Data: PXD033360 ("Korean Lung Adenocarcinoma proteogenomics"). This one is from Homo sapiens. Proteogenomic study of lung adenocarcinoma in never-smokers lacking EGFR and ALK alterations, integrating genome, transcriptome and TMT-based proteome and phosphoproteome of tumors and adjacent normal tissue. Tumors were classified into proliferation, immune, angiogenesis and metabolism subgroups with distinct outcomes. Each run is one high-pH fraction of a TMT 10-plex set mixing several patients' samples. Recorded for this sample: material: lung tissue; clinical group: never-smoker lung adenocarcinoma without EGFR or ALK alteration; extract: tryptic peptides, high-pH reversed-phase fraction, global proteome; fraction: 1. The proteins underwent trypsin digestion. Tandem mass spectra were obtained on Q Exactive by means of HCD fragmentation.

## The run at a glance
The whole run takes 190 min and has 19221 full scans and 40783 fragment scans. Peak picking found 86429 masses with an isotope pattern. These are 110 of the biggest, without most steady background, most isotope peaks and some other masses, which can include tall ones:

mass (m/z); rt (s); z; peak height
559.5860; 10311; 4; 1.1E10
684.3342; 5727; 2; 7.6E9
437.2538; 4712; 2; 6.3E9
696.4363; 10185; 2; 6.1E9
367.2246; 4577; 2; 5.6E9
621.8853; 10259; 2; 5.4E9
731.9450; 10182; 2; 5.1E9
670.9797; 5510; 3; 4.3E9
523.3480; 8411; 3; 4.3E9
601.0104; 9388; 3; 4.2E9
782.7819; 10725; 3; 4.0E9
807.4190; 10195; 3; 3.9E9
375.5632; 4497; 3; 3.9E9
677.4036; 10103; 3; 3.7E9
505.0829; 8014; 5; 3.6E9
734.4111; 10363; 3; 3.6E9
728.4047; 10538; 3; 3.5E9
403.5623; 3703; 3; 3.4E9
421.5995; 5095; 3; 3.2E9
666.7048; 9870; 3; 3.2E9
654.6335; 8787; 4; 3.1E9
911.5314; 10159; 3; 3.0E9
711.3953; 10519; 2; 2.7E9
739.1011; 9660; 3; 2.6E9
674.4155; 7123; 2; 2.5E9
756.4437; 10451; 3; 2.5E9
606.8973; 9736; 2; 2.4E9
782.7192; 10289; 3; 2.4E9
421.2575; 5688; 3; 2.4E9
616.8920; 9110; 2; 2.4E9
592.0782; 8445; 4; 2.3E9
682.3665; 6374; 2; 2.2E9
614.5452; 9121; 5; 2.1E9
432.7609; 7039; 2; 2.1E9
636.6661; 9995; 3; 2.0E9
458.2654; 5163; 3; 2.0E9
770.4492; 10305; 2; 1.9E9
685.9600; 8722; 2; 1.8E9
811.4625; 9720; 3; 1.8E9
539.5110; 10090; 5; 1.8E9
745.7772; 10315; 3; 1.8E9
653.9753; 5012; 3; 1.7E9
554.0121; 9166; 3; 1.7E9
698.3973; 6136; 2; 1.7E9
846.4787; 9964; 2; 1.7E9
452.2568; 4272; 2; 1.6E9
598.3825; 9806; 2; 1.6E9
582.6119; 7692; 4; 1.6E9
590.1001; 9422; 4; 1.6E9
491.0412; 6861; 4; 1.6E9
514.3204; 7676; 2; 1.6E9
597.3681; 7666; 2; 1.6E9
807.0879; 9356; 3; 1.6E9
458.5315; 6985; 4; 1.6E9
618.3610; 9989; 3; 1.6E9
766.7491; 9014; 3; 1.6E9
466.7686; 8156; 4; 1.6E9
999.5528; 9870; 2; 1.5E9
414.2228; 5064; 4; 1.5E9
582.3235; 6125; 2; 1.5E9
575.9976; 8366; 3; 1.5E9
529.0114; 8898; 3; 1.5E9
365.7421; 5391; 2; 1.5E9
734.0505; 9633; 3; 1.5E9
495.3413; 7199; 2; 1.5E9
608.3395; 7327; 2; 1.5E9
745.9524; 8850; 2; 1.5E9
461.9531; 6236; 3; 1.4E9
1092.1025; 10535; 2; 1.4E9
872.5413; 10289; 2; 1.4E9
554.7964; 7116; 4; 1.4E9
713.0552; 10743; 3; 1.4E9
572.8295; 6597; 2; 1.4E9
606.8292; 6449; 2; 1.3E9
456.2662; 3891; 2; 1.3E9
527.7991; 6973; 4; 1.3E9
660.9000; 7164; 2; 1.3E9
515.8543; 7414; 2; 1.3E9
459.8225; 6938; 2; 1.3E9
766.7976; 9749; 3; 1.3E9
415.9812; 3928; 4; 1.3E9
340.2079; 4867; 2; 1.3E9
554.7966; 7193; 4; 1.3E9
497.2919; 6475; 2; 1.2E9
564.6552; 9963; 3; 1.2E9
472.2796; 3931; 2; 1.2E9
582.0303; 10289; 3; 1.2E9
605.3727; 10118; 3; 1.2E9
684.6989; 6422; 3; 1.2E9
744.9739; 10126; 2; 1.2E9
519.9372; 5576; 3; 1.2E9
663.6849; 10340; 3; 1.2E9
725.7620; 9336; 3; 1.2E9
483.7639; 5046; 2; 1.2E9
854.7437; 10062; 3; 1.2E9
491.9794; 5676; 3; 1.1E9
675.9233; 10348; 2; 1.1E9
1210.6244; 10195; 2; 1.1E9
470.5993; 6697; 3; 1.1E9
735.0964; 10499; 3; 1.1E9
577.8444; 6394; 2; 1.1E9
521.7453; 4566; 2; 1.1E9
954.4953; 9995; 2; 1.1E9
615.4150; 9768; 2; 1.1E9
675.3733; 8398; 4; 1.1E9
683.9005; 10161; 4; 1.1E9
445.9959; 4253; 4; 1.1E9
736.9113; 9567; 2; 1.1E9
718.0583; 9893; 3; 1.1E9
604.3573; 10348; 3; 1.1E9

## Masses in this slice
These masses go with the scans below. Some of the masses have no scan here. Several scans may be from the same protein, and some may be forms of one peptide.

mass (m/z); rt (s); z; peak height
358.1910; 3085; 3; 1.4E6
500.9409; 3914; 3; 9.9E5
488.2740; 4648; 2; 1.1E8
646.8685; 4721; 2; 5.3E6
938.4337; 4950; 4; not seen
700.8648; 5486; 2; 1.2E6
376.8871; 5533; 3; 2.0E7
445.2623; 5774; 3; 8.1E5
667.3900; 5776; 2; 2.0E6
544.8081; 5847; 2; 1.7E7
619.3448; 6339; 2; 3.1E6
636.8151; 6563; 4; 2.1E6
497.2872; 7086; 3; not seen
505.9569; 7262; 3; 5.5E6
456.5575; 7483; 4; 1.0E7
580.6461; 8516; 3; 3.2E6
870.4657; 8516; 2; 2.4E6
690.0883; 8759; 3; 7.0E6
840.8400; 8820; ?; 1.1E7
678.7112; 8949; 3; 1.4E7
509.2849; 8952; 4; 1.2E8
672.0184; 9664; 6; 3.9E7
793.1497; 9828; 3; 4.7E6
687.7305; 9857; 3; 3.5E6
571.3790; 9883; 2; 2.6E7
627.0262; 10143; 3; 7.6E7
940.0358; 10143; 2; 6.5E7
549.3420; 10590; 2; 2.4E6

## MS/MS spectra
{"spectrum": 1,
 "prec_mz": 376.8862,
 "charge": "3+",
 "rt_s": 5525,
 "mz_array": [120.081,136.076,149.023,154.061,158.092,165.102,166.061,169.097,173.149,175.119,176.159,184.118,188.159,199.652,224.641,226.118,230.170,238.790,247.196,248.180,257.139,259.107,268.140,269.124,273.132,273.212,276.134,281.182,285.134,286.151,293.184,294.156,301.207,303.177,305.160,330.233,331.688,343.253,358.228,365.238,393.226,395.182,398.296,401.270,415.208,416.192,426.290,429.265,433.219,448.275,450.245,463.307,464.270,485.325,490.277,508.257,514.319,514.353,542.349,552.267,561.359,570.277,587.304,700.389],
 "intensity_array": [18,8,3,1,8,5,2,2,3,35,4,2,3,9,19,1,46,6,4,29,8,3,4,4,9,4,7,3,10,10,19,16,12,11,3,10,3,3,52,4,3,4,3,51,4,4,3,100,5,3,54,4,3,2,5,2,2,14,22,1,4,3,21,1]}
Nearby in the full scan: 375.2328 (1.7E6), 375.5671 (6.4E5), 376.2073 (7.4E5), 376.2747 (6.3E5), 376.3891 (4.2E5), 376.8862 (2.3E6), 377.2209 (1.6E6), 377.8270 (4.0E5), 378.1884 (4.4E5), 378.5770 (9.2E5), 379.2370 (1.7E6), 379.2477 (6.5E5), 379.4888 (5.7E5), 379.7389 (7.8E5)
Top candidate: [TMT6plex]-AQIHQFR
Estimated confidence: 98%
Identified fragments: {"immonium F": 120.081, "y1-NH3+": 158.092, "y1+": 175.119, "intact tag": 230.170, "a1+": 273.212, "QF internal": 276.134, "y4++": 294.156, "b1+": 301.207, "y2-NH3+": 305.160, "a2+": 401.270, "b2+": 429.265, "y3-NH3+": 433.219, "y3+": 450.245, "a3+": 514.353, "b3+": 542.349, "y4-NH3+": 570.277, "y4+": 587.304, "y5+": 700.389}

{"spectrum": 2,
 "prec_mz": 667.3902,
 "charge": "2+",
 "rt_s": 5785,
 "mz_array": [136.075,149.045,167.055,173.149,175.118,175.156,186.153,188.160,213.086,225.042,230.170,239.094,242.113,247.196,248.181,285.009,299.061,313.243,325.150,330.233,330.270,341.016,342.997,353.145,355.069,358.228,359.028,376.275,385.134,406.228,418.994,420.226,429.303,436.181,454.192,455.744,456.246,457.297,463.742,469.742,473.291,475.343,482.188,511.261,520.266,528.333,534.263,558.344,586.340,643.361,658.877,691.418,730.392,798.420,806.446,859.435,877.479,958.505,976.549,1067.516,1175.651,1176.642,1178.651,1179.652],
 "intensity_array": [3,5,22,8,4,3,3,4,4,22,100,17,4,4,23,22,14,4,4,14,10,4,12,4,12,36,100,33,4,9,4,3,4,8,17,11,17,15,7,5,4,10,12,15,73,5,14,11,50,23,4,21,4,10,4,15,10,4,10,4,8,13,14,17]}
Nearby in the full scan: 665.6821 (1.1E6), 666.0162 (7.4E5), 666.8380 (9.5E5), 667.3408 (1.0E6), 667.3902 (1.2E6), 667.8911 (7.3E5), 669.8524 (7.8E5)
Top candidate: [TMT6plex]-QVADSEVK[TMT6plex]
Estimated confidence: 99%
Identified fragments: {"intact tag": 230.170, "a1+": 330.233, "b1+": 358.228, "y1+": 376.275, "a2+": 429.303, "b2+": 457.297, "y2+": 475.343, "b3+": 528.333, "b4+": 643.361, "precursor-NH3++": 658.877, "y4+": 691.418, "b5+": 730.392, "y5+": 806.446, "b6+": 859.435, "y6+": 877.479, "b7+": 958.505, "y7+": 976.549}

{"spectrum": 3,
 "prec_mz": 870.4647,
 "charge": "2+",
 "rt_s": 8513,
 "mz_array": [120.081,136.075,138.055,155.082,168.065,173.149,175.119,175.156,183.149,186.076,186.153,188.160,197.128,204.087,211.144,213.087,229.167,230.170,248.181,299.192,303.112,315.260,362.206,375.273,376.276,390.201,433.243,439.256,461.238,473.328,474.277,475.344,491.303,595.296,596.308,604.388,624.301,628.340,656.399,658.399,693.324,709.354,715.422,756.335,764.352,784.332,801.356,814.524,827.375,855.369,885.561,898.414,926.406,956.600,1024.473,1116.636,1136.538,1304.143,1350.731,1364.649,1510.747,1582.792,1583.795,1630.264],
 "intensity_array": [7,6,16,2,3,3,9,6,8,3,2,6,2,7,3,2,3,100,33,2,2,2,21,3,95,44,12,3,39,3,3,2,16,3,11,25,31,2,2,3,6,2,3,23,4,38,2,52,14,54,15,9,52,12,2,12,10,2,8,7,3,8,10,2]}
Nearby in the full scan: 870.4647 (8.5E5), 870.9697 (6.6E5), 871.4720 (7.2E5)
Top candidate: [TMT6plex]-C[Carbamidomethyl]AYC[Carbamidomethyl]AAPILDK[TMT6plex]
Estimated confidence: 99%
Identified fragments: {"immonium Y": 136.075, "PI-CO internal": 183.149, "PI internal": 211.144, "intact tag": 230.170, "C[Carbamidomethyl]AA internal": 303.112, "a1+": 362.206, "y1+": 376.276, "b1+": 390.201, "a2+": 433.243, "PILD internal": 439.256, "b2+": 461.238, "y2-NH3+": 474.277, "y2+": 491.303, "a3+": 596.308, "y3+": 604.388, "b3+": 624.301, "a4+": 756.335, "b4+": 784.332, "y5+": 814.524, "a5+": 827.375, "b5+": 855.369, "y6+": 885.561, "a6+": 898.414, "b6+": 926.406, "y7+": 956.600, "y8+": 1116.636, "b8+": 1136.538, "y10+": 1350.731, "b10+": 1364.649}

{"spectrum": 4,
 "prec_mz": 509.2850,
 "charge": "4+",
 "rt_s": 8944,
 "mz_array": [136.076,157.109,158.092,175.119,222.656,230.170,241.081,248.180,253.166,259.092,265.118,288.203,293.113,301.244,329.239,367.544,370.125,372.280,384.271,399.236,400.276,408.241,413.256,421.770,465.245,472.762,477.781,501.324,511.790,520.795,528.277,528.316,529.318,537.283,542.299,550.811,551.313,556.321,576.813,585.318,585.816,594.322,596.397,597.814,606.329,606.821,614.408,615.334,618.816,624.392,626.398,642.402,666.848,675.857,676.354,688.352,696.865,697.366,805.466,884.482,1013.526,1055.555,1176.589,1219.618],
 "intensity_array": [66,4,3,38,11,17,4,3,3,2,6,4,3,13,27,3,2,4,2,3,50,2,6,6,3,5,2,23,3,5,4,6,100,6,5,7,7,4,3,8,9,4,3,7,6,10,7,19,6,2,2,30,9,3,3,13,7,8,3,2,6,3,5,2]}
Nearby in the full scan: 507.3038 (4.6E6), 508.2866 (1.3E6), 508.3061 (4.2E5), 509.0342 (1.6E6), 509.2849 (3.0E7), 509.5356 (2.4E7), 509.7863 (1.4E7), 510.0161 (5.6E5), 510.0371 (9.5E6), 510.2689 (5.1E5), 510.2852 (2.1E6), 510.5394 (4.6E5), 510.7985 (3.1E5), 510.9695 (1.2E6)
Top candidate: [TMT6plex]-VAELYEEELRELRR
Estimated confidence: 99%
Identified fragments: {"immonium Y": 136.076, "y1-H2O+": 157.109, "y1-NH3+": 158.092, "y1+": 175.119, "y3++": 222.656, "intact tag": 230.170, "EE-H2O internal": 241.081, "EE internal": 259.092, "YE-CO internal": 265.118, "YE internal": 293.113, "a1+": 301.244, "b1+": 329.239, "y8+++": 367.544, "a2+": 372.280, "ELR internal": 399.236, "b2+": 400.276, "y6-NH3++": 413.256, "y6++": 421.770, "y7-NH3++": 477.781, "a3+": 501.324, "EELR internal": 528.277, "b3+": 529.318, "y8-NH3++": 542.299, "y8++": 550.811, "y8++ M+1": 551.313, "y4-NH3+": 556.321, "y9-H2O++": 606.329, "y9-NH3++": 606.821, "a4+": 614.408, "y9++": 615.334, "b4-H2O+": 624.392, "b4+": 642.402, "y10-NH3++": 688.352, "y10++": 696.865, "y10++ M+1": 697.366, "b5+": 805.466}

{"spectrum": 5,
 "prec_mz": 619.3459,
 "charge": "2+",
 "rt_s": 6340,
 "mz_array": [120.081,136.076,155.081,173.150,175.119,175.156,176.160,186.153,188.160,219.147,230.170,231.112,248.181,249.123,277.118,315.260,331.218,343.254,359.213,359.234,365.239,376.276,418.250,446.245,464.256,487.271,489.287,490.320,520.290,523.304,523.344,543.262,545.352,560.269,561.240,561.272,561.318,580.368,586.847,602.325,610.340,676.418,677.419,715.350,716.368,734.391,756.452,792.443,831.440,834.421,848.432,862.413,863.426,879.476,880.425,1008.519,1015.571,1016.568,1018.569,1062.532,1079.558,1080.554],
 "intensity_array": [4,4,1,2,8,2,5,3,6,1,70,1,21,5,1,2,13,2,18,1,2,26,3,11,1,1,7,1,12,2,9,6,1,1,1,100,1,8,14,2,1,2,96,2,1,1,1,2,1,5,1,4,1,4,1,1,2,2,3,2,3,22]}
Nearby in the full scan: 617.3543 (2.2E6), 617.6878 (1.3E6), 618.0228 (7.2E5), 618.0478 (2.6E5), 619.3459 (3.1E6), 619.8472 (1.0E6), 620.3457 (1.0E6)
Top candidate: [TMT6plex]-ESDPGFK[TMT6plex]
Estimated confidence: 99%
Identified fragments: {"immonium F": 120.081, "PG internal": 155.081, "intact tag": 230.170, "a1+": 331.218, "b1+": 359.213, "y1+": 376.276, "a2+": 418.250, "b2+": 446.245, "y2+": 523.344, "b3-H2O+": 543.262, "b3+": 561.272, "y3+": 580.368, "precursor-H2O++": 610.340, "y4+": 677.419, "b5+": 715.350, "y5+": 792.443, "a6+": 834.421, "b6+": 862.413, "y6+": 879.476}

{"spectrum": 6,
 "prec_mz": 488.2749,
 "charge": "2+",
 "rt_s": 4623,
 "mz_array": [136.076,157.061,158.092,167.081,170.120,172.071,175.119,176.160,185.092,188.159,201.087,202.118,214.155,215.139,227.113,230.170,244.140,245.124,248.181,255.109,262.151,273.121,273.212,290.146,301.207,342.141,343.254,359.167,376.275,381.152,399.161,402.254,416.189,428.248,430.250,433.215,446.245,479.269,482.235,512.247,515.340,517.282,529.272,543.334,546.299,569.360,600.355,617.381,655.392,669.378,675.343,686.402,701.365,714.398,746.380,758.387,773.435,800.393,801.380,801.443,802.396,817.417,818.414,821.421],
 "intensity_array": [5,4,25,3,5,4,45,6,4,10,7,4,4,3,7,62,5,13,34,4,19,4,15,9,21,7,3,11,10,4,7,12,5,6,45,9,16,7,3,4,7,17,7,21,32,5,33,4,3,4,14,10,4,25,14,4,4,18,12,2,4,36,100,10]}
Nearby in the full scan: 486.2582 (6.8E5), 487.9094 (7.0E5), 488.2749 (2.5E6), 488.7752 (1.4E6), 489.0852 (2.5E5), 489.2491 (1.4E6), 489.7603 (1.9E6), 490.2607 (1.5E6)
Top candidate: [TMT6plex]-AELGNSR
Estimated confidence: 99%
Identified fragments: {"y1-NH3+": 158.092, "GN internal": 172.071, "y1+": 175.119, "intact tag": 230.170, "y2-H2O+": 244.140, "y2-NH3+": 245.124, "y2+": 262.151, "a1+": 273.212, "b1+": 301.207, "y3-NH3+": 359.167, "a2+": 402.254, "y4-NH3+": 416.189, "b2+": 430.250, "y4+": 433.215, "precursor-H2O++": 479.269, "a3+": 515.340, "y5-NH3+": 529.272, "b3+": 543.334, "y5+": 546.299, "b4+": 600.355, "y6+": 675.343, "a5+": 686.402, "b5+": 714.398}

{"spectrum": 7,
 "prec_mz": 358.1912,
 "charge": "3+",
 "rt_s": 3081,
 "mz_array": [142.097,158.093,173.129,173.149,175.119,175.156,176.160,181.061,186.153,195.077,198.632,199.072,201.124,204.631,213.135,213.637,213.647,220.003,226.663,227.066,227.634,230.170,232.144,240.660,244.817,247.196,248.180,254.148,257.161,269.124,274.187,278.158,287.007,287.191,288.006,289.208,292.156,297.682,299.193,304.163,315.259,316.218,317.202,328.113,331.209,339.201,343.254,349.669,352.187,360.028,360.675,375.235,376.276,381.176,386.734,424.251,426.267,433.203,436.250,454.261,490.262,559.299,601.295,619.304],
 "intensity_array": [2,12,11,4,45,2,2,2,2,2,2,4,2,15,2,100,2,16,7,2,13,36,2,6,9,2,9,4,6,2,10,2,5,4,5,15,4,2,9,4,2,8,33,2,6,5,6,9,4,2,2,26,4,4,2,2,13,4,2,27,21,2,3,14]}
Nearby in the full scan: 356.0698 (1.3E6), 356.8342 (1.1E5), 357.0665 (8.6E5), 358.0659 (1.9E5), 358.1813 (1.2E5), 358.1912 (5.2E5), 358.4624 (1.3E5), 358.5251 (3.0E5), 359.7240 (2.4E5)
Top candidate: [TMT6plex]-SHEDTVR
Estimated confidence: 99%
Identified fragments: {"y1-NH3+": 158.093, "TV-CO internal": 173.129, "y1+": 175.119, "TV internal": 201.124, "b2++": 227.634, "intact tag": 230.170, "y2-NH3+": 257.161, "y2+": 274.187, "a1+": 289.208, "b3++": 292.156, "b1+": 317.202, "b4++": 349.669, "precursor-H2O+++": 352.187, "y3+": 375.235, "a2+": 426.267, "b2-H2O+": 436.250, "b2+": 454.261, "y4+": 490.262, "y5-H2O+": 601.295, "y5+": 619.304}

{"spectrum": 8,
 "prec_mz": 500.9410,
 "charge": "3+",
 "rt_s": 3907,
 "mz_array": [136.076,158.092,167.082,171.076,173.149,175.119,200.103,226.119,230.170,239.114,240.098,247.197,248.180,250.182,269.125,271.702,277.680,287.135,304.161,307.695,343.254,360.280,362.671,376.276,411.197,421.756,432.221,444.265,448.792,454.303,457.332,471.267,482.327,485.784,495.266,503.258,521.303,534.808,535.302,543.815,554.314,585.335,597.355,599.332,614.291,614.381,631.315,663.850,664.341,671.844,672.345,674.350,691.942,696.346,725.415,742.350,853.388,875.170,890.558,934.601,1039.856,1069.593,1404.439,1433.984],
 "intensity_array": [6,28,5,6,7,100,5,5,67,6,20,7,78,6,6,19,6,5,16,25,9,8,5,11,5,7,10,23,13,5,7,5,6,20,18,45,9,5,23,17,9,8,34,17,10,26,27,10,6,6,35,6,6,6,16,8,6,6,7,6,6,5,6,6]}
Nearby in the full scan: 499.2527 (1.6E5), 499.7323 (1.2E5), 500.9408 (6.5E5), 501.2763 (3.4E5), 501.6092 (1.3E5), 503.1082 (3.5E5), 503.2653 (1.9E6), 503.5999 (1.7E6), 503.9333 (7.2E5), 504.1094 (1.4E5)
Top candidate: [TMT6plex]-LRDQQQAQER
Estimated confidence: 99%
Identified fragments: {"y1-NH3+": 158.092, "y1+": 175.119, "QA internal": 200.103, "intact tag": 230.170, "b2++": 250.182, "y2-NH3+": 287.135, "y2+": 304.161, "b3++": 307.695, "b1+": 343.254, "y3+": 432.221, "b2-NH3+": 482.327, "precursor-NH3+++": 495.266, "y4+": 503.258, "b7++": 535.302, "b3-NH3+": 597.355, "b8++": 599.332, "y5-NH3+": 614.291, "b3+": 614.381, "y5+": 631.315, "b9++": 663.850, "b4-NH3+": 725.415, "y6-NH3+": 742.350, "b7+": 1069.593}

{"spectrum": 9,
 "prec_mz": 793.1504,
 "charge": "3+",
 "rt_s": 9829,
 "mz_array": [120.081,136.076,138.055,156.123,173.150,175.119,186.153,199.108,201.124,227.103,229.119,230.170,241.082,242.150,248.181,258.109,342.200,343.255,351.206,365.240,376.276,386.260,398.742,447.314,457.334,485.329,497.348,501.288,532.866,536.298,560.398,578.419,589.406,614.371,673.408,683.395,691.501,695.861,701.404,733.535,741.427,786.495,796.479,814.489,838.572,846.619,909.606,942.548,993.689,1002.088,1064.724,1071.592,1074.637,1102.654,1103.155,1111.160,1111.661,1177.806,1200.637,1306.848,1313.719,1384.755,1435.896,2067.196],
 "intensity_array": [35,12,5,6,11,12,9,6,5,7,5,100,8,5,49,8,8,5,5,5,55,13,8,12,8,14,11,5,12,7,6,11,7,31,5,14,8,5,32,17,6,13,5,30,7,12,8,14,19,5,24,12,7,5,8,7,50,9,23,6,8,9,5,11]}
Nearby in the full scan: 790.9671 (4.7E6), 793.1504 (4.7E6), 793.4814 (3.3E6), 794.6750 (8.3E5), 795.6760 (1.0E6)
Top candidate: [TMT6plex]-RIESLNEEIAFLK[TMT6plex]K[TMT6plex]
Estimated confidence: 99%
Identified fragments: {"immonium F": 120.081, "intact tag": 230.170, "y1+": 376.276, "y4++": 497.348, "y5++": 532.866, "b7++": 536.298, "y6++": 589.406, "y2+": 733.535, "y3+": 846.619, "b6+": 942.548, "y4+": 993.689, "y5+": 1064.724, "b7+": 1071.592, "y6+": 1177.806, "b8+": 1200.637, "y7+": 1306.848, "b9+": 1313.719, "b10+": 1384.755, "y8+": 1435.896}

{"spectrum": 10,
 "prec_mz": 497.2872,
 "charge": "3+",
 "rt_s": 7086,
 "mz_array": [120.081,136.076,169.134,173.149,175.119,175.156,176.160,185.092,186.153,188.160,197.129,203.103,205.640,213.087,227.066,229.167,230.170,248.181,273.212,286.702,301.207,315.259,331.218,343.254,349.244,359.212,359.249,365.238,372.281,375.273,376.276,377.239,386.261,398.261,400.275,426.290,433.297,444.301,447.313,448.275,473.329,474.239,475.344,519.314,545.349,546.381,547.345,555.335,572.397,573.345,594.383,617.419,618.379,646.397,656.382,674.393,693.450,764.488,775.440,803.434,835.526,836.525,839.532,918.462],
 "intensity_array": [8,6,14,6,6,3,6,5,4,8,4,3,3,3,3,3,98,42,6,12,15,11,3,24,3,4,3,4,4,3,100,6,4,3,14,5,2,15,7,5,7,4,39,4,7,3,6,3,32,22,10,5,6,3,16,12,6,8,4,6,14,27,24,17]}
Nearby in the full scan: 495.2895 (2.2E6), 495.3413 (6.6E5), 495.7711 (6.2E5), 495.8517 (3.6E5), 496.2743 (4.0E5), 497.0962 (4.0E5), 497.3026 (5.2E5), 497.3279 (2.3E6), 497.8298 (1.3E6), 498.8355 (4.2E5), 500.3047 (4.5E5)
Top candidate: [TMT6plex]-ITETEDPVK[TMT6plex]
Estimated confidence: 99%
Identified fragments: {"PV-CO internal": 169.134, "DP-CO internal": 185.092, "PV internal": 197.129, "DP internal": 213.087, "intact tag": 230.170, "y3++": 286.702, "a1+": 315.259, "b1+": 343.254, "y1-NH3+": 359.249, "y1+": 376.276, "b2-H2O+": 426.290, "b2+": 444.301, "y2+": 475.344, "a3+": 545.349, "b3-H2O+": 555.335, "y3+": 572.397, "b3+": 573.345, "a4+": 646.397, "b4-H2O+": 656.382, "b4+": 674.393, "a5+": 775.440, "b5+": 803.434, "b6+": 918.462}

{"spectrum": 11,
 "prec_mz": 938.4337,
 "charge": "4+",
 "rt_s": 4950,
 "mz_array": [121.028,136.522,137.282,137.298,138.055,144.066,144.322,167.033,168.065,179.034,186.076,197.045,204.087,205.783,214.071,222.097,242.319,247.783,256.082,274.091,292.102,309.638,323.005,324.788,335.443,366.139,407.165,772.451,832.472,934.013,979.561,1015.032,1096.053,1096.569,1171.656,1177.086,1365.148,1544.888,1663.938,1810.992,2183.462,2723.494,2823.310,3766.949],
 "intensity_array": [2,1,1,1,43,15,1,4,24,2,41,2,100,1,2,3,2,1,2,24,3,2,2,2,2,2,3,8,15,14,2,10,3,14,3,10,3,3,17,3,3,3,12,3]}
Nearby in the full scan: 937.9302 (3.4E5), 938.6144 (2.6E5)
Top candidate: unassigned

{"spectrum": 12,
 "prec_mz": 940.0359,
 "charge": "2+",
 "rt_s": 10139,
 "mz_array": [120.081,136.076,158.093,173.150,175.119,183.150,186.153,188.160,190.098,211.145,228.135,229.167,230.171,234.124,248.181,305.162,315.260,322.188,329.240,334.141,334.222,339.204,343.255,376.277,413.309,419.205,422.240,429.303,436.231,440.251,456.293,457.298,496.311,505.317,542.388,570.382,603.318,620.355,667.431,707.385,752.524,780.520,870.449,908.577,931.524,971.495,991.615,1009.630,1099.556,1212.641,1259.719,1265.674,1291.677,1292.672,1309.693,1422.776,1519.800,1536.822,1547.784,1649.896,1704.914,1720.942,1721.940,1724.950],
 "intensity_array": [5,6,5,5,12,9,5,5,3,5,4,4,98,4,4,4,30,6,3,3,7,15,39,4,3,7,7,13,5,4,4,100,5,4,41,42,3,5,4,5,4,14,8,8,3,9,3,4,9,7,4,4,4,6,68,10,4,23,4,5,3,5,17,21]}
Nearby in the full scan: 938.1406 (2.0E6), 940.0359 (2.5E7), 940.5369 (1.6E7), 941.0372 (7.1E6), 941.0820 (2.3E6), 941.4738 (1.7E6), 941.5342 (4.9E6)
Top candidate: [TMT6plex]-INLPIQTYSALNFR
Estimated confidence: 99%
Identified fragments: {"immonium F": 120.081, "immonium Y": 136.076, "y1-NH3+": 158.093, "y1+": 175.119, "LP-CO internal": 183.150, "LP internal": 211.145, "NL internal": 228.135, "intact tag": 230.171, "y2-NH3+": 305.162, "a1+": 315.260, "y2+": 322.188, "PIQ internal": 339.204, "b1+": 343.255, "y3-NH3+": 419.205, "a2+": 429.303, "y3+": 436.231, "PIQT internal": 440.251, "b2+": 457.298, "a3+": 542.388, "b3+": 570.382, "PIQTY internal": 603.318, "y5+": 620.355, "b4+": 667.431, "y6+": 707.385, "a5+": 752.524, "b5+": 780.520, "y7+": 870.449, "b6+": 908.577, "precursor-NH3++": 931.524, "y8+": 971.495, "b7-H2O+": 991.615, "b7+": 1009.630, "y9+": 1099.556, "y10+": 1212.641, "b9+": 1259.719, "y11-H2O+": 1291.677, "y11-NH3+": 1292.672, "y11+": 1309.693, "y12+": 1422.776, "y13-NH3+": 1519.800, "y13+": 1536.822}

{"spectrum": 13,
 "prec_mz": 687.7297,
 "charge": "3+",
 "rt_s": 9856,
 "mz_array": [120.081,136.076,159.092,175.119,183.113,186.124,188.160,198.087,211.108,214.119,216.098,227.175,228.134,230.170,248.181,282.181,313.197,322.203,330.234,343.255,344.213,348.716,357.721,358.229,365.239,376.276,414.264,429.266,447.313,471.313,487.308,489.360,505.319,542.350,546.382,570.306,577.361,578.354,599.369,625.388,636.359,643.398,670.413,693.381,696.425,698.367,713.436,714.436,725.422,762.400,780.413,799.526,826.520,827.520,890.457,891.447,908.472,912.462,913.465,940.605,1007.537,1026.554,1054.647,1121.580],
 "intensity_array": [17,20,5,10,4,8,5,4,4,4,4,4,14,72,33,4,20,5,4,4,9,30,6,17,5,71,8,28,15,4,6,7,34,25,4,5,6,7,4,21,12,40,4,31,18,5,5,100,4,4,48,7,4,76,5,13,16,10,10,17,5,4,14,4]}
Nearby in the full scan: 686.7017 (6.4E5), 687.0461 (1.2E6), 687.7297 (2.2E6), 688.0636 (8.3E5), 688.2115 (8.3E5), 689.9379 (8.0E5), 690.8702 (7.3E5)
Top candidate: [TMT6plex]-QAITALLNVQSGMEK[TMT6plex]
Estimated confidence: 99%
Identified fragments: {"NV-CO internal": 186.124, "QS-H2O internal": 198.087, "NV internal": 214.119, "QS internal": 216.098, "LL internal": 227.175, "LN internal": 228.134, "intact tag": 230.170, "a1+": 330.234, "b1+": 358.229, "y1+": 376.276, "b2+": 429.266, "y2-H2O+": 487.308, "y2+": 505.319, "b3+": 542.350, "b4-H2O+": 625.388, "y3+": 636.359, "b4+": 643.398, "y4+": 693.381, "b5-H2O+": 696.425, "b5+": 714.436, "y5-H2O+": 762.400, "y5+": 780.413, "a6+": 799.526, "b6+": 827.520, "y6-H2O+": 890.457, "y6-NH3+": 891.447, "y6+": 908.472, "b7+": 940.605, "y7+": 1007.537, "b8+": 1054.647, "y8+": 1121.580}

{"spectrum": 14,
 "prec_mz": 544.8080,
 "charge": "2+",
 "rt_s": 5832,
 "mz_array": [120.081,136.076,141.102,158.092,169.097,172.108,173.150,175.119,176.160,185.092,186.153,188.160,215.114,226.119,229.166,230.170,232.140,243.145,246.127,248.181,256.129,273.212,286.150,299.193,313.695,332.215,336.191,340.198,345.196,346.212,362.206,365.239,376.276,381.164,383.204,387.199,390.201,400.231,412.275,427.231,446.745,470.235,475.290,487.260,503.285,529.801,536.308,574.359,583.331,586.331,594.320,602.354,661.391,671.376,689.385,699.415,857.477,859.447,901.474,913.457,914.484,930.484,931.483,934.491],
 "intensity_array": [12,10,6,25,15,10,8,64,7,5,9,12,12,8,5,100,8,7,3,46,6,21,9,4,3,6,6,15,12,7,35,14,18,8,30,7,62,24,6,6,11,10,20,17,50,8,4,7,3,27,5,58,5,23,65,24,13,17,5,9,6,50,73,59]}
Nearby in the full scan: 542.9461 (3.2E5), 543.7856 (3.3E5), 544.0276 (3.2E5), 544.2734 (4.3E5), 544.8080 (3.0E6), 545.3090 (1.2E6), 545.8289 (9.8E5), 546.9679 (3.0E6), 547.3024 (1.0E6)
Top candidate: [TMT6plex]-C[Carbamidomethyl]IVSPAGR
Estimated confidence: 99%
Identified fragments: {"PA-CO internal": 141.102, "y1-NH3+": 158.092, "PA internal": 169.097, "y1+": 175.119, "SP internal": 185.092, "y2-NH3+": 215.114, "PAG internal": 226.119, "intact tag": 230.170, "y2+": 232.140, "SPA internal": 256.129, "y3-NH3+": 286.150, "a1+": 362.206, "y4-NH3+": 383.204, "b1+": 390.201, "y4+": 400.231, "y5-NH3+": 470.235, "a2+": 475.290, "y5+": 487.260, "b2+": 503.285, "a3+": 574.359, "y6+": 586.331, "b3+": 602.354, "a4+": 661.391, "b4-H2O+": 671.376, "b4+": 689.385, "y7+": 699.415, "b6+": 857.477}

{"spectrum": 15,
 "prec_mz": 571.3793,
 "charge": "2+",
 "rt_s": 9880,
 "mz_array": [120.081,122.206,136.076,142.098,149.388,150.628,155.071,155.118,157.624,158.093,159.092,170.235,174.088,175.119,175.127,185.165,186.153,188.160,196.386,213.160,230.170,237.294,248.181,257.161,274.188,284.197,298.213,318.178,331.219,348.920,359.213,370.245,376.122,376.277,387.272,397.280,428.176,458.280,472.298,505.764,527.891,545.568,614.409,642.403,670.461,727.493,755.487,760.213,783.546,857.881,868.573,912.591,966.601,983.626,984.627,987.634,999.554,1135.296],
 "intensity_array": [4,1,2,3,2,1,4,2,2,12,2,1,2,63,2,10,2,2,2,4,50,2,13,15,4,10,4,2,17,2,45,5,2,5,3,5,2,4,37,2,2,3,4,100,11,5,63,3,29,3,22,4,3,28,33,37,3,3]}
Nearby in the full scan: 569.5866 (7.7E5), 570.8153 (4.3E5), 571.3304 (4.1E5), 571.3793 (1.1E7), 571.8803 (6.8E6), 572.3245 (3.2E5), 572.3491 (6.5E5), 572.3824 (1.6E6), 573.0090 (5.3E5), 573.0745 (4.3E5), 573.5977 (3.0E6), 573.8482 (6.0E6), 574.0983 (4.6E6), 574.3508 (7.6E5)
Top candidate: [TMT6plex]-ELVALLVR
Estimated confidence: 99%
Identified fragments: {"y1-NH3+": 158.093, "y1+": 175.119, "LV-CO internal": 185.165, "LV internal": 213.160, "intact tag": 230.170, "y2-NH3+": 257.161, "y2+": 274.188, "LVA internal": 284.197, "ALL internal": 298.213, "a1+": 331.219, "b1+": 359.213, "y3-NH3+": 370.245, "y3+": 387.272, "LVAL internal": 397.280, "b2+": 472.298, "a4+": 614.409, "b4+": 642.403, "y6+": 670.461, "a5+": 727.493, "b5+": 755.487, "y7+": 783.546, "b6+": 868.573}

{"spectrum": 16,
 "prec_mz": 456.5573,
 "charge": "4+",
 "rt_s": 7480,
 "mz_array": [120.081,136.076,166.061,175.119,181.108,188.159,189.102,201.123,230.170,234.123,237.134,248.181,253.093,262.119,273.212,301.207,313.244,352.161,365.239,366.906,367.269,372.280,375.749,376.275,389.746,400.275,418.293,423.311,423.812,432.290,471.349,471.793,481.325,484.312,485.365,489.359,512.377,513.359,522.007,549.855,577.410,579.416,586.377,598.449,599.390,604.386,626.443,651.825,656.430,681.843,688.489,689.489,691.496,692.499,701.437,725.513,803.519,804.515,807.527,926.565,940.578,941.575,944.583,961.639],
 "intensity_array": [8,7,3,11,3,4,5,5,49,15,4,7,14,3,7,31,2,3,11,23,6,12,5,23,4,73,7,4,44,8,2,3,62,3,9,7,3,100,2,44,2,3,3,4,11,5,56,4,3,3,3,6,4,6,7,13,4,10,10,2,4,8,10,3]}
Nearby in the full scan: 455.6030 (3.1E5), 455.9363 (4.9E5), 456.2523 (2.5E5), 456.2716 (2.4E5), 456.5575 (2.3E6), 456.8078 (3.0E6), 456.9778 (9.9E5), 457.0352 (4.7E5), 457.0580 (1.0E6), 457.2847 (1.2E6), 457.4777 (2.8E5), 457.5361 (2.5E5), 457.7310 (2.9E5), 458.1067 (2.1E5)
Top candidate: [TMT6plex]-AVILVHDIK[TMT6plex]K[TMT6plex]
Estimated confidence: 99%
Identified fragments: {"intact tag": 230.170, "VH internal": 237.134, "HD internal": 253.093, "a1+": 273.212, "b1+": 301.207, "VHD internal": 352.161, "y5+++": 366.906, "y2++": 367.269, "a2+": 372.280, "y1+": 376.275, "b2+": 400.275, "y3++": 423.812, "IK[TMT6plex] internal": 471.349, "y4++": 481.325, "a3+": 485.365, "b3+": 513.359, "y5++": 549.855, "DIK[TMT6plex] internal": 586.377, "a4+": 598.449, "y6++": 599.390, "b4+": 626.443, "b5+": 725.513, "y4+": 961.639}

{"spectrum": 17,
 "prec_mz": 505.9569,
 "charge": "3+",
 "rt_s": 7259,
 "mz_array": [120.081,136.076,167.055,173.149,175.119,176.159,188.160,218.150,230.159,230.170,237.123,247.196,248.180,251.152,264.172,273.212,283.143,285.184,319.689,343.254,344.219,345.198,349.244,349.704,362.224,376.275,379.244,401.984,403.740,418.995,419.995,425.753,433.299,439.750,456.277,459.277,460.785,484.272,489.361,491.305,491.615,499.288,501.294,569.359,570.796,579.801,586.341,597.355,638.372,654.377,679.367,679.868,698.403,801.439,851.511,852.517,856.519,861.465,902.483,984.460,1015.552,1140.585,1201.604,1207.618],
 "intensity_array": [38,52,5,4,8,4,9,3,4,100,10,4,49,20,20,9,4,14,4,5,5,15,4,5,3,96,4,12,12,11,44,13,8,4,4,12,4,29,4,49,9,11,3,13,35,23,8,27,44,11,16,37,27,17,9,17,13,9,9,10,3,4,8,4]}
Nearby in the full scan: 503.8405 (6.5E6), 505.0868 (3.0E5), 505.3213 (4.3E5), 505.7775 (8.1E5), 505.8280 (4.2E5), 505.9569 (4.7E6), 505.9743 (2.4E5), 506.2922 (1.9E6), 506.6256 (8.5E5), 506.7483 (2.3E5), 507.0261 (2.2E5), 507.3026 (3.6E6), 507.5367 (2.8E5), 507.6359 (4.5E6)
Top candidate: [TMT6plex]-DRITYFDK[TMT6plex]
Estimated confidence: 99%
Identified fragments: {"immonium F": 120.081, "immonium Y": 136.076, "intact tag": 230.170, "b2++": 251.152, "y3++": 319.689, "b1+": 345.198, "b4-NH3++": 349.704, "y1+": 376.275, "b5++": 439.750, "b2-NH3+": 484.272, "y2+": 491.305, "y6-H2O++": 499.288, "b2+": 501.294, "b7++": 570.796, "y7++": 586.341, "b3-NH3+": 597.355, "y3+": 638.372, "b4-NH3+": 698.403, "y4+": 801.439, "b5-NH3+": 861.465, "y5+": 902.483, "y6+": 1015.552, "b7+": 1140.585}

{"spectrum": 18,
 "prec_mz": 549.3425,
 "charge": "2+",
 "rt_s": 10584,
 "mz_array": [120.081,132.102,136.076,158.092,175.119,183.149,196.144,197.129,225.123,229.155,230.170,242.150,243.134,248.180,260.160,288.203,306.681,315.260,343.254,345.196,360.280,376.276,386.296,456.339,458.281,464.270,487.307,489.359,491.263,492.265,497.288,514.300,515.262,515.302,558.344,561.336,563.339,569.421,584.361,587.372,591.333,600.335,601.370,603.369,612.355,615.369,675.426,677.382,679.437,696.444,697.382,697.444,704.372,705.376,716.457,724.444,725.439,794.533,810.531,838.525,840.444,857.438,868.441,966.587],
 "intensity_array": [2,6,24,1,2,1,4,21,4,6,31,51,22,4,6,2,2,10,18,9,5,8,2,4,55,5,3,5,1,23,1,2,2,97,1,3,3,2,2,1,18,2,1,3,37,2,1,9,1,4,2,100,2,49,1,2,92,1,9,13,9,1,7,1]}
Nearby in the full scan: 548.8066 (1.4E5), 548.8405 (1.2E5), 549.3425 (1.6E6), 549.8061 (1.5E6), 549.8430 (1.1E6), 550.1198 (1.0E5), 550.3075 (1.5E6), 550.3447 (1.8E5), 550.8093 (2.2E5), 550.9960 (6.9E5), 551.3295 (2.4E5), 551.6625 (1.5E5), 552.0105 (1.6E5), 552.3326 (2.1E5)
Top candidate: [TMT6plex]-LDGPILQI
Estimated confidence: 99%
Identified fragments: {"y1+": 132.102, "intact tag": 230.170, "y2-H2O+": 242.150, "y2-NH3+": 243.134, "y2+": 260.160, "a1+": 315.260, "b1+": 343.254, "b2+": 458.281, "a3+": 487.307, "b3-H2O+": 497.288, "b3+": 515.302, "a4+": 584.361, "b4+": 612.355, "a5+": 697.444, "b5+": 725.439, "a6+": 810.531, "b6+": 838.525, "b7+": 966.587}

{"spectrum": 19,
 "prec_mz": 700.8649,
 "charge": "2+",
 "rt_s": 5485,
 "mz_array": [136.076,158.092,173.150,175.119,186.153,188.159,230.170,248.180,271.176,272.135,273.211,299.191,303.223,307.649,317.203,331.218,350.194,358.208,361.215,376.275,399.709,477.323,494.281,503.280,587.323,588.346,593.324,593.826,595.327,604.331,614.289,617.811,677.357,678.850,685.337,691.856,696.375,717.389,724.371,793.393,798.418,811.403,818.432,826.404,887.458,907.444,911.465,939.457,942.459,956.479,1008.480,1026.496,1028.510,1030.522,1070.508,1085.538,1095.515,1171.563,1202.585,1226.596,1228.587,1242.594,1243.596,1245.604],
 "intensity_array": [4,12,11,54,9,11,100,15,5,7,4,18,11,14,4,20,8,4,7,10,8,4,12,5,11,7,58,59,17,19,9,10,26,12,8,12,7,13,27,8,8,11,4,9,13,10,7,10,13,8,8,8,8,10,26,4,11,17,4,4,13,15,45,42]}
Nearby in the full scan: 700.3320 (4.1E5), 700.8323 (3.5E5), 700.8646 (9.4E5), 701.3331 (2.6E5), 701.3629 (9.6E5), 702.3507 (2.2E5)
Top candidate: [TMT6plex]-TYTESQSSLR
Estimated confidence: 99%
Identified fragments: {"immonium Y": 136.076, "y1-NH3+": 158.092, "y1+": 175.119, "intact tag": 230.170, "y2-NH3+": 271.176, "a1+": 303.223, "b1+": 331.218, "y3-NH3+": 358.208, "b2+": 494.281, "b3+": 595.327, "y6+": 677.357, "precursor-H2O++": 691.856, "a4+": 696.375, "b4+": 724.371, "b5-H2O+": 793.393, "b5+": 811.403, "y8+": 907.444, "a6+": 911.465, "b6+": 939.457, "b7-H2O+": 1008.480, "b7+": 1026.496, "y9+": 1070.508, "b8-H2O+": 1095.515, "b9+": 1226.596}

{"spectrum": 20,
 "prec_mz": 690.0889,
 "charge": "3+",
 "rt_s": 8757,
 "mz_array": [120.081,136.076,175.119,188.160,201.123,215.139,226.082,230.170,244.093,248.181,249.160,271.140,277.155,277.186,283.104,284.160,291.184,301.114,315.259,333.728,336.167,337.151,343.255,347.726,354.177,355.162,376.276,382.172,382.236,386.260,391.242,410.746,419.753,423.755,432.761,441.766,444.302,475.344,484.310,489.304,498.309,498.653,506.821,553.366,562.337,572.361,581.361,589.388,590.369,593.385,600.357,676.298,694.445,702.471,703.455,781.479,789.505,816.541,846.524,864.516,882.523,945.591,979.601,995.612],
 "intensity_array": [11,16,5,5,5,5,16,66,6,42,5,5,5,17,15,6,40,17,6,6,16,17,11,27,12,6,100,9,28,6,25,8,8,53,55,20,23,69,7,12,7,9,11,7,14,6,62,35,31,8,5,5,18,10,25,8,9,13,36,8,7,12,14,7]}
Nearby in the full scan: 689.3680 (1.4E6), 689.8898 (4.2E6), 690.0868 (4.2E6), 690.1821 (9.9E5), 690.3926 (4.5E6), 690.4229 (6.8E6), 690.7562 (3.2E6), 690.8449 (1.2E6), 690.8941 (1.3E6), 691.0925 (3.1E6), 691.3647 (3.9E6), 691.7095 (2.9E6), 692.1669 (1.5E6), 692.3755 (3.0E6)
Top candidate: [TMT6plex]-ITHLSTLQVGSLNVK[TMT6plex]
Estimated confidence: 99%
Identified fragments: {"LS internal": 201.123, "TL internal": 215.139, "intact tag": 230.170, "b3++": 291.184, "a1+": 315.259, "b1+": 343.255, "b4++": 347.726, "y1+": 376.276, "b5-H2O++": 382.236, "b5++": 391.242, "b6-H2O++": 432.761, "b6++": 441.766, "b2+": 444.302, "y2+": 475.344, "b7-H2O++": 489.304, "b7++": 498.309, "a3+": 553.366, "b8++": 562.337, "y3-NH3+": 572.361, "b3+": 581.361, "y3+": 589.388, "b4+": 694.445, "y4+": 702.471, "b5+": 781.479, "y5+": 789.505, "y6+": 846.524, "b6-H2O+": 864.516, "b6+": 882.523, "y7+": 945.591, "b7+": 995.612}

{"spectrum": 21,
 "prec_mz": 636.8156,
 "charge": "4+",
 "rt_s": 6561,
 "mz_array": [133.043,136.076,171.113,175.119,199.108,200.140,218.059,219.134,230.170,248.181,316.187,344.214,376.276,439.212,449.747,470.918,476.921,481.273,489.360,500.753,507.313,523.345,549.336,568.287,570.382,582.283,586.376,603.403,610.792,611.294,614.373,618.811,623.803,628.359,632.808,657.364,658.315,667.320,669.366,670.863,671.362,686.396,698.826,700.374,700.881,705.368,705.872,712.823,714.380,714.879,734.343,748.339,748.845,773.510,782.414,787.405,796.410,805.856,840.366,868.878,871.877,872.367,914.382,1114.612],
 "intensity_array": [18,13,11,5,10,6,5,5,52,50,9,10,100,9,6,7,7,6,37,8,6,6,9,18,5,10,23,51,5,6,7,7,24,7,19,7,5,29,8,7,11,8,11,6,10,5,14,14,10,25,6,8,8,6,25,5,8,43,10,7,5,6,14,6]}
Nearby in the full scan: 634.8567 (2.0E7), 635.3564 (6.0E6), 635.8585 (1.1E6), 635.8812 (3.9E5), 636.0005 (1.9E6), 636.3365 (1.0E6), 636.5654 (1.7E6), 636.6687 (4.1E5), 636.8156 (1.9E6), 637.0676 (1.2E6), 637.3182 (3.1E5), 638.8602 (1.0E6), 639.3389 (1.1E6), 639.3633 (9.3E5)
Top candidate: [TMT6plex]-YRHPGC[Carbamidomethyl]YTC[Carbamidomethyl]ADC[Carbamidomethyl]GLNLK[TMT6plex] as its M+1 isotope
Estimated confidence: 99%
Identified fragments: {"immonium C(cam)": 133.043, "immonium Y": 136.076, "GL internal": 171.113, "GC[Carbamidomethyl] internal": 218.059, "intact tag": 230.170, "y1+": 376.276, "y2+": 489.360, "b6++": 500.753, "b2+": 549.336, "b7++": 582.283, "y3-NH3+": 586.376, "y3+": 603.403, "b8-H2O++": 623.803, "b8++": 632.808, "b3-NH3+": 669.366, "b3+": 686.396, "b9++": 712.823, "b10++": 748.339, "b10++ M+1": 748.845, "y5+": 773.510, "b11++": 805.856, "b13++": 914.382}

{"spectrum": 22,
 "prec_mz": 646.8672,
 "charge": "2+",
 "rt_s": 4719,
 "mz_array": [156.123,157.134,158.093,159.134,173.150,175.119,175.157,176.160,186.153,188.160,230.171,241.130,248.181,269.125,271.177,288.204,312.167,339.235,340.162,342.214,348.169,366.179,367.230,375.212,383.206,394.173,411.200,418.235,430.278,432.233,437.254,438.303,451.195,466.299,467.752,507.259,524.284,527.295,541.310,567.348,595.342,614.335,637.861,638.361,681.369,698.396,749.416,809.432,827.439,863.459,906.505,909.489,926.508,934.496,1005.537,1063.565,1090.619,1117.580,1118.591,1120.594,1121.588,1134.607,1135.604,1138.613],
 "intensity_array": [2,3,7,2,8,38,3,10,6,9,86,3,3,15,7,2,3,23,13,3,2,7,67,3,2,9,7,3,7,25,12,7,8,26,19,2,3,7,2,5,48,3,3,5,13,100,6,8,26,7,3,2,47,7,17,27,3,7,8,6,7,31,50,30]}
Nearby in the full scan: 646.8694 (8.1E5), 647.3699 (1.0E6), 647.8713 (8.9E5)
Top candidate: [TMT6plex]-HVEPGNAAIR
Estimated confidence: 99%
Identified fragments: {"y1-NH3+": 158.093, "y1+": 175.119, "intact tag": 230.171, "PGN internal": 269.125, "y2-NH3+": 271.177, "y2+": 288.204, "a1+": 339.235, "PGNA internal": 340.162, "y3-NH3+": 342.214, "b1+": 367.230, "b5++": 375.212, "PGNAA internal": 411.200, "y4+": 430.278, "b6++": 432.233, "a2+": 438.303, "b2+": 466.299, "b7++": 467.752, "PGNAAI internal": 524.284, "y5-NH3+": 527.295, "a3+": 567.348, "b3+": 595.342, "precursor-H2O++": 637.861, "precursor-NH3++": 638.361, "y7-NH3+": 681.369, "y7+": 698.396, "b5+": 749.416, "y8-H2O+": 809.432, "y8+": 827.439, "b6+": 863.459, "a7+": 906.505, "y9-NH3+": 909.489, "y9+": 926.508, "b7+": 934.496, "b8+": 1005.537}

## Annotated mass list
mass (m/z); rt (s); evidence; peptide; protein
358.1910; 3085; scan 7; [TMT6plex]-SHEDTVR; CROCC
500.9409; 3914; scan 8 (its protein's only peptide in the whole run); [TMT6plex]-LRDQQQAQER; CARD10 (rests on one peptide)
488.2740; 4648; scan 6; [TMT6plex]-AELGNSR; VIL1
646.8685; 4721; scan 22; [TMT6plex]-HVEPGNAAIR; HAGH
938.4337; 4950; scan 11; unknown; -
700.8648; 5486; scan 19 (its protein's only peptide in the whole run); [TMT6plex]-TYTESQSSLR; PDLIM2 (rests on one peptide)
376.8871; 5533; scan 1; [TMT6plex]-AQIHQFR; CUL4B
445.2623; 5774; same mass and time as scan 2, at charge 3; [TMT6plex]-QVADSEVK[TMT6plex]; CROCC
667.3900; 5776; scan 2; [TMT6plex]-QVADSEVK[TMT6plex]; CROCC
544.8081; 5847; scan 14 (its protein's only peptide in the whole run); [TMT6plex]-C[Carbamidomethyl]IVSPAGR; LYPLAL1 (rests on one peptide)
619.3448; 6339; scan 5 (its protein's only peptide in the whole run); [TMT6plex]-ESDPGFK[TMT6plex]; FAM114A1 (rests on one peptide)
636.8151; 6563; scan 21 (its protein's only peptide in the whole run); [TMT6plex]-YRHPGC[Carbamidomethyl]YTC[Carbamidomethyl]ADC[Carbamidomethyl]GLNLK[TMT6plex] as its M+1 isotope; PDLIM2 (rests on one peptide)
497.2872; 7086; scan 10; [TMT6plex]-ITETEDPVK[TMT6plex]; CTPS2
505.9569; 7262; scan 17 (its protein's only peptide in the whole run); [TMT6plex]-DRITYFDK[TMT6plex]; DOCK7 (rests on one peptide)
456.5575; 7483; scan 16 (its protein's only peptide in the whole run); [TMT6plex]-AVILVHDIK[TMT6plex]K[TMT6plex]; ASCC3 (rests on one peptide)
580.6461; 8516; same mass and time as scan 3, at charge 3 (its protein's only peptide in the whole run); [TMT6plex]-C[Carbamidomethyl]AYC[Carbamidomethyl]AAPILDK[TMT6plex]; LPXN (rests on one peptide)
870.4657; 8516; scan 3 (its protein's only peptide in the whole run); [TMT6plex]-C[Carbamidomethyl]AYC[Carbamidomethyl]AAPILDK[TMT6plex]; LPXN (rests on one peptide)
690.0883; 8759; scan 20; [TMT6plex]-ITHLSTLQVGSLNVK[TMT6plex]; HAGH
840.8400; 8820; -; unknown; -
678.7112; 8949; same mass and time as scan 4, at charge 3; [TMT6plex]-VAELYEEELRELRR; DES
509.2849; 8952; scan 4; [TMT6plex]-VAELYEEELRELRR; DES
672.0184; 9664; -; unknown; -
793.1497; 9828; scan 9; [TMT6plex]-RIESLNEEIAFLK[TMT6plex]K[TMT6plex]; DES
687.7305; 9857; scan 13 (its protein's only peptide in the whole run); [TMT6plex]-QAITALLNVQSGMEK[TMT6plex]; SOS1 (rests on one peptide)
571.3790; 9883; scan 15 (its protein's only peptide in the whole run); [TMT6plex]-ELVALLVR; CYP1B1 (rests on one peptide)
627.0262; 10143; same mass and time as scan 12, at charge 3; [TMT6plex]-INLPIQTYSALNFR; DES
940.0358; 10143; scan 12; [TMT6plex]-INLPIQTYSALNFR; DES
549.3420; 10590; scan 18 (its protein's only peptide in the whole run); [TMT6plex]-LDGPILQI; ZCCHC8 (rests on one peptide)

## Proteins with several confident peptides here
- Scans 2 and 7: 2 peptides of Rootletin (CROCC, Q5TZA2). These scans cover residues 1692-1699 and 1892-1898 of its 2017 residues.
- Scans 4, 9 and 12: 3 peptides of Desmin (DES, P17661). These scans cover residues 151-164, 228-241 and 416-429 of its 470 residues.
- Scans 19 and 21: 2 peptides of PDZ and LIM domain protein 2 (PDLIM2, Q96JY6). These scans cover residues 110-119 and 305-321 of its 352 residues.
- Scans 20 and 22: 2 peptides of Hydroxyacylglutathione hydrolase, mitochondrial (HAGH, Q16775). These scans cover residues 137-151 and 233-242 of its 308 residues.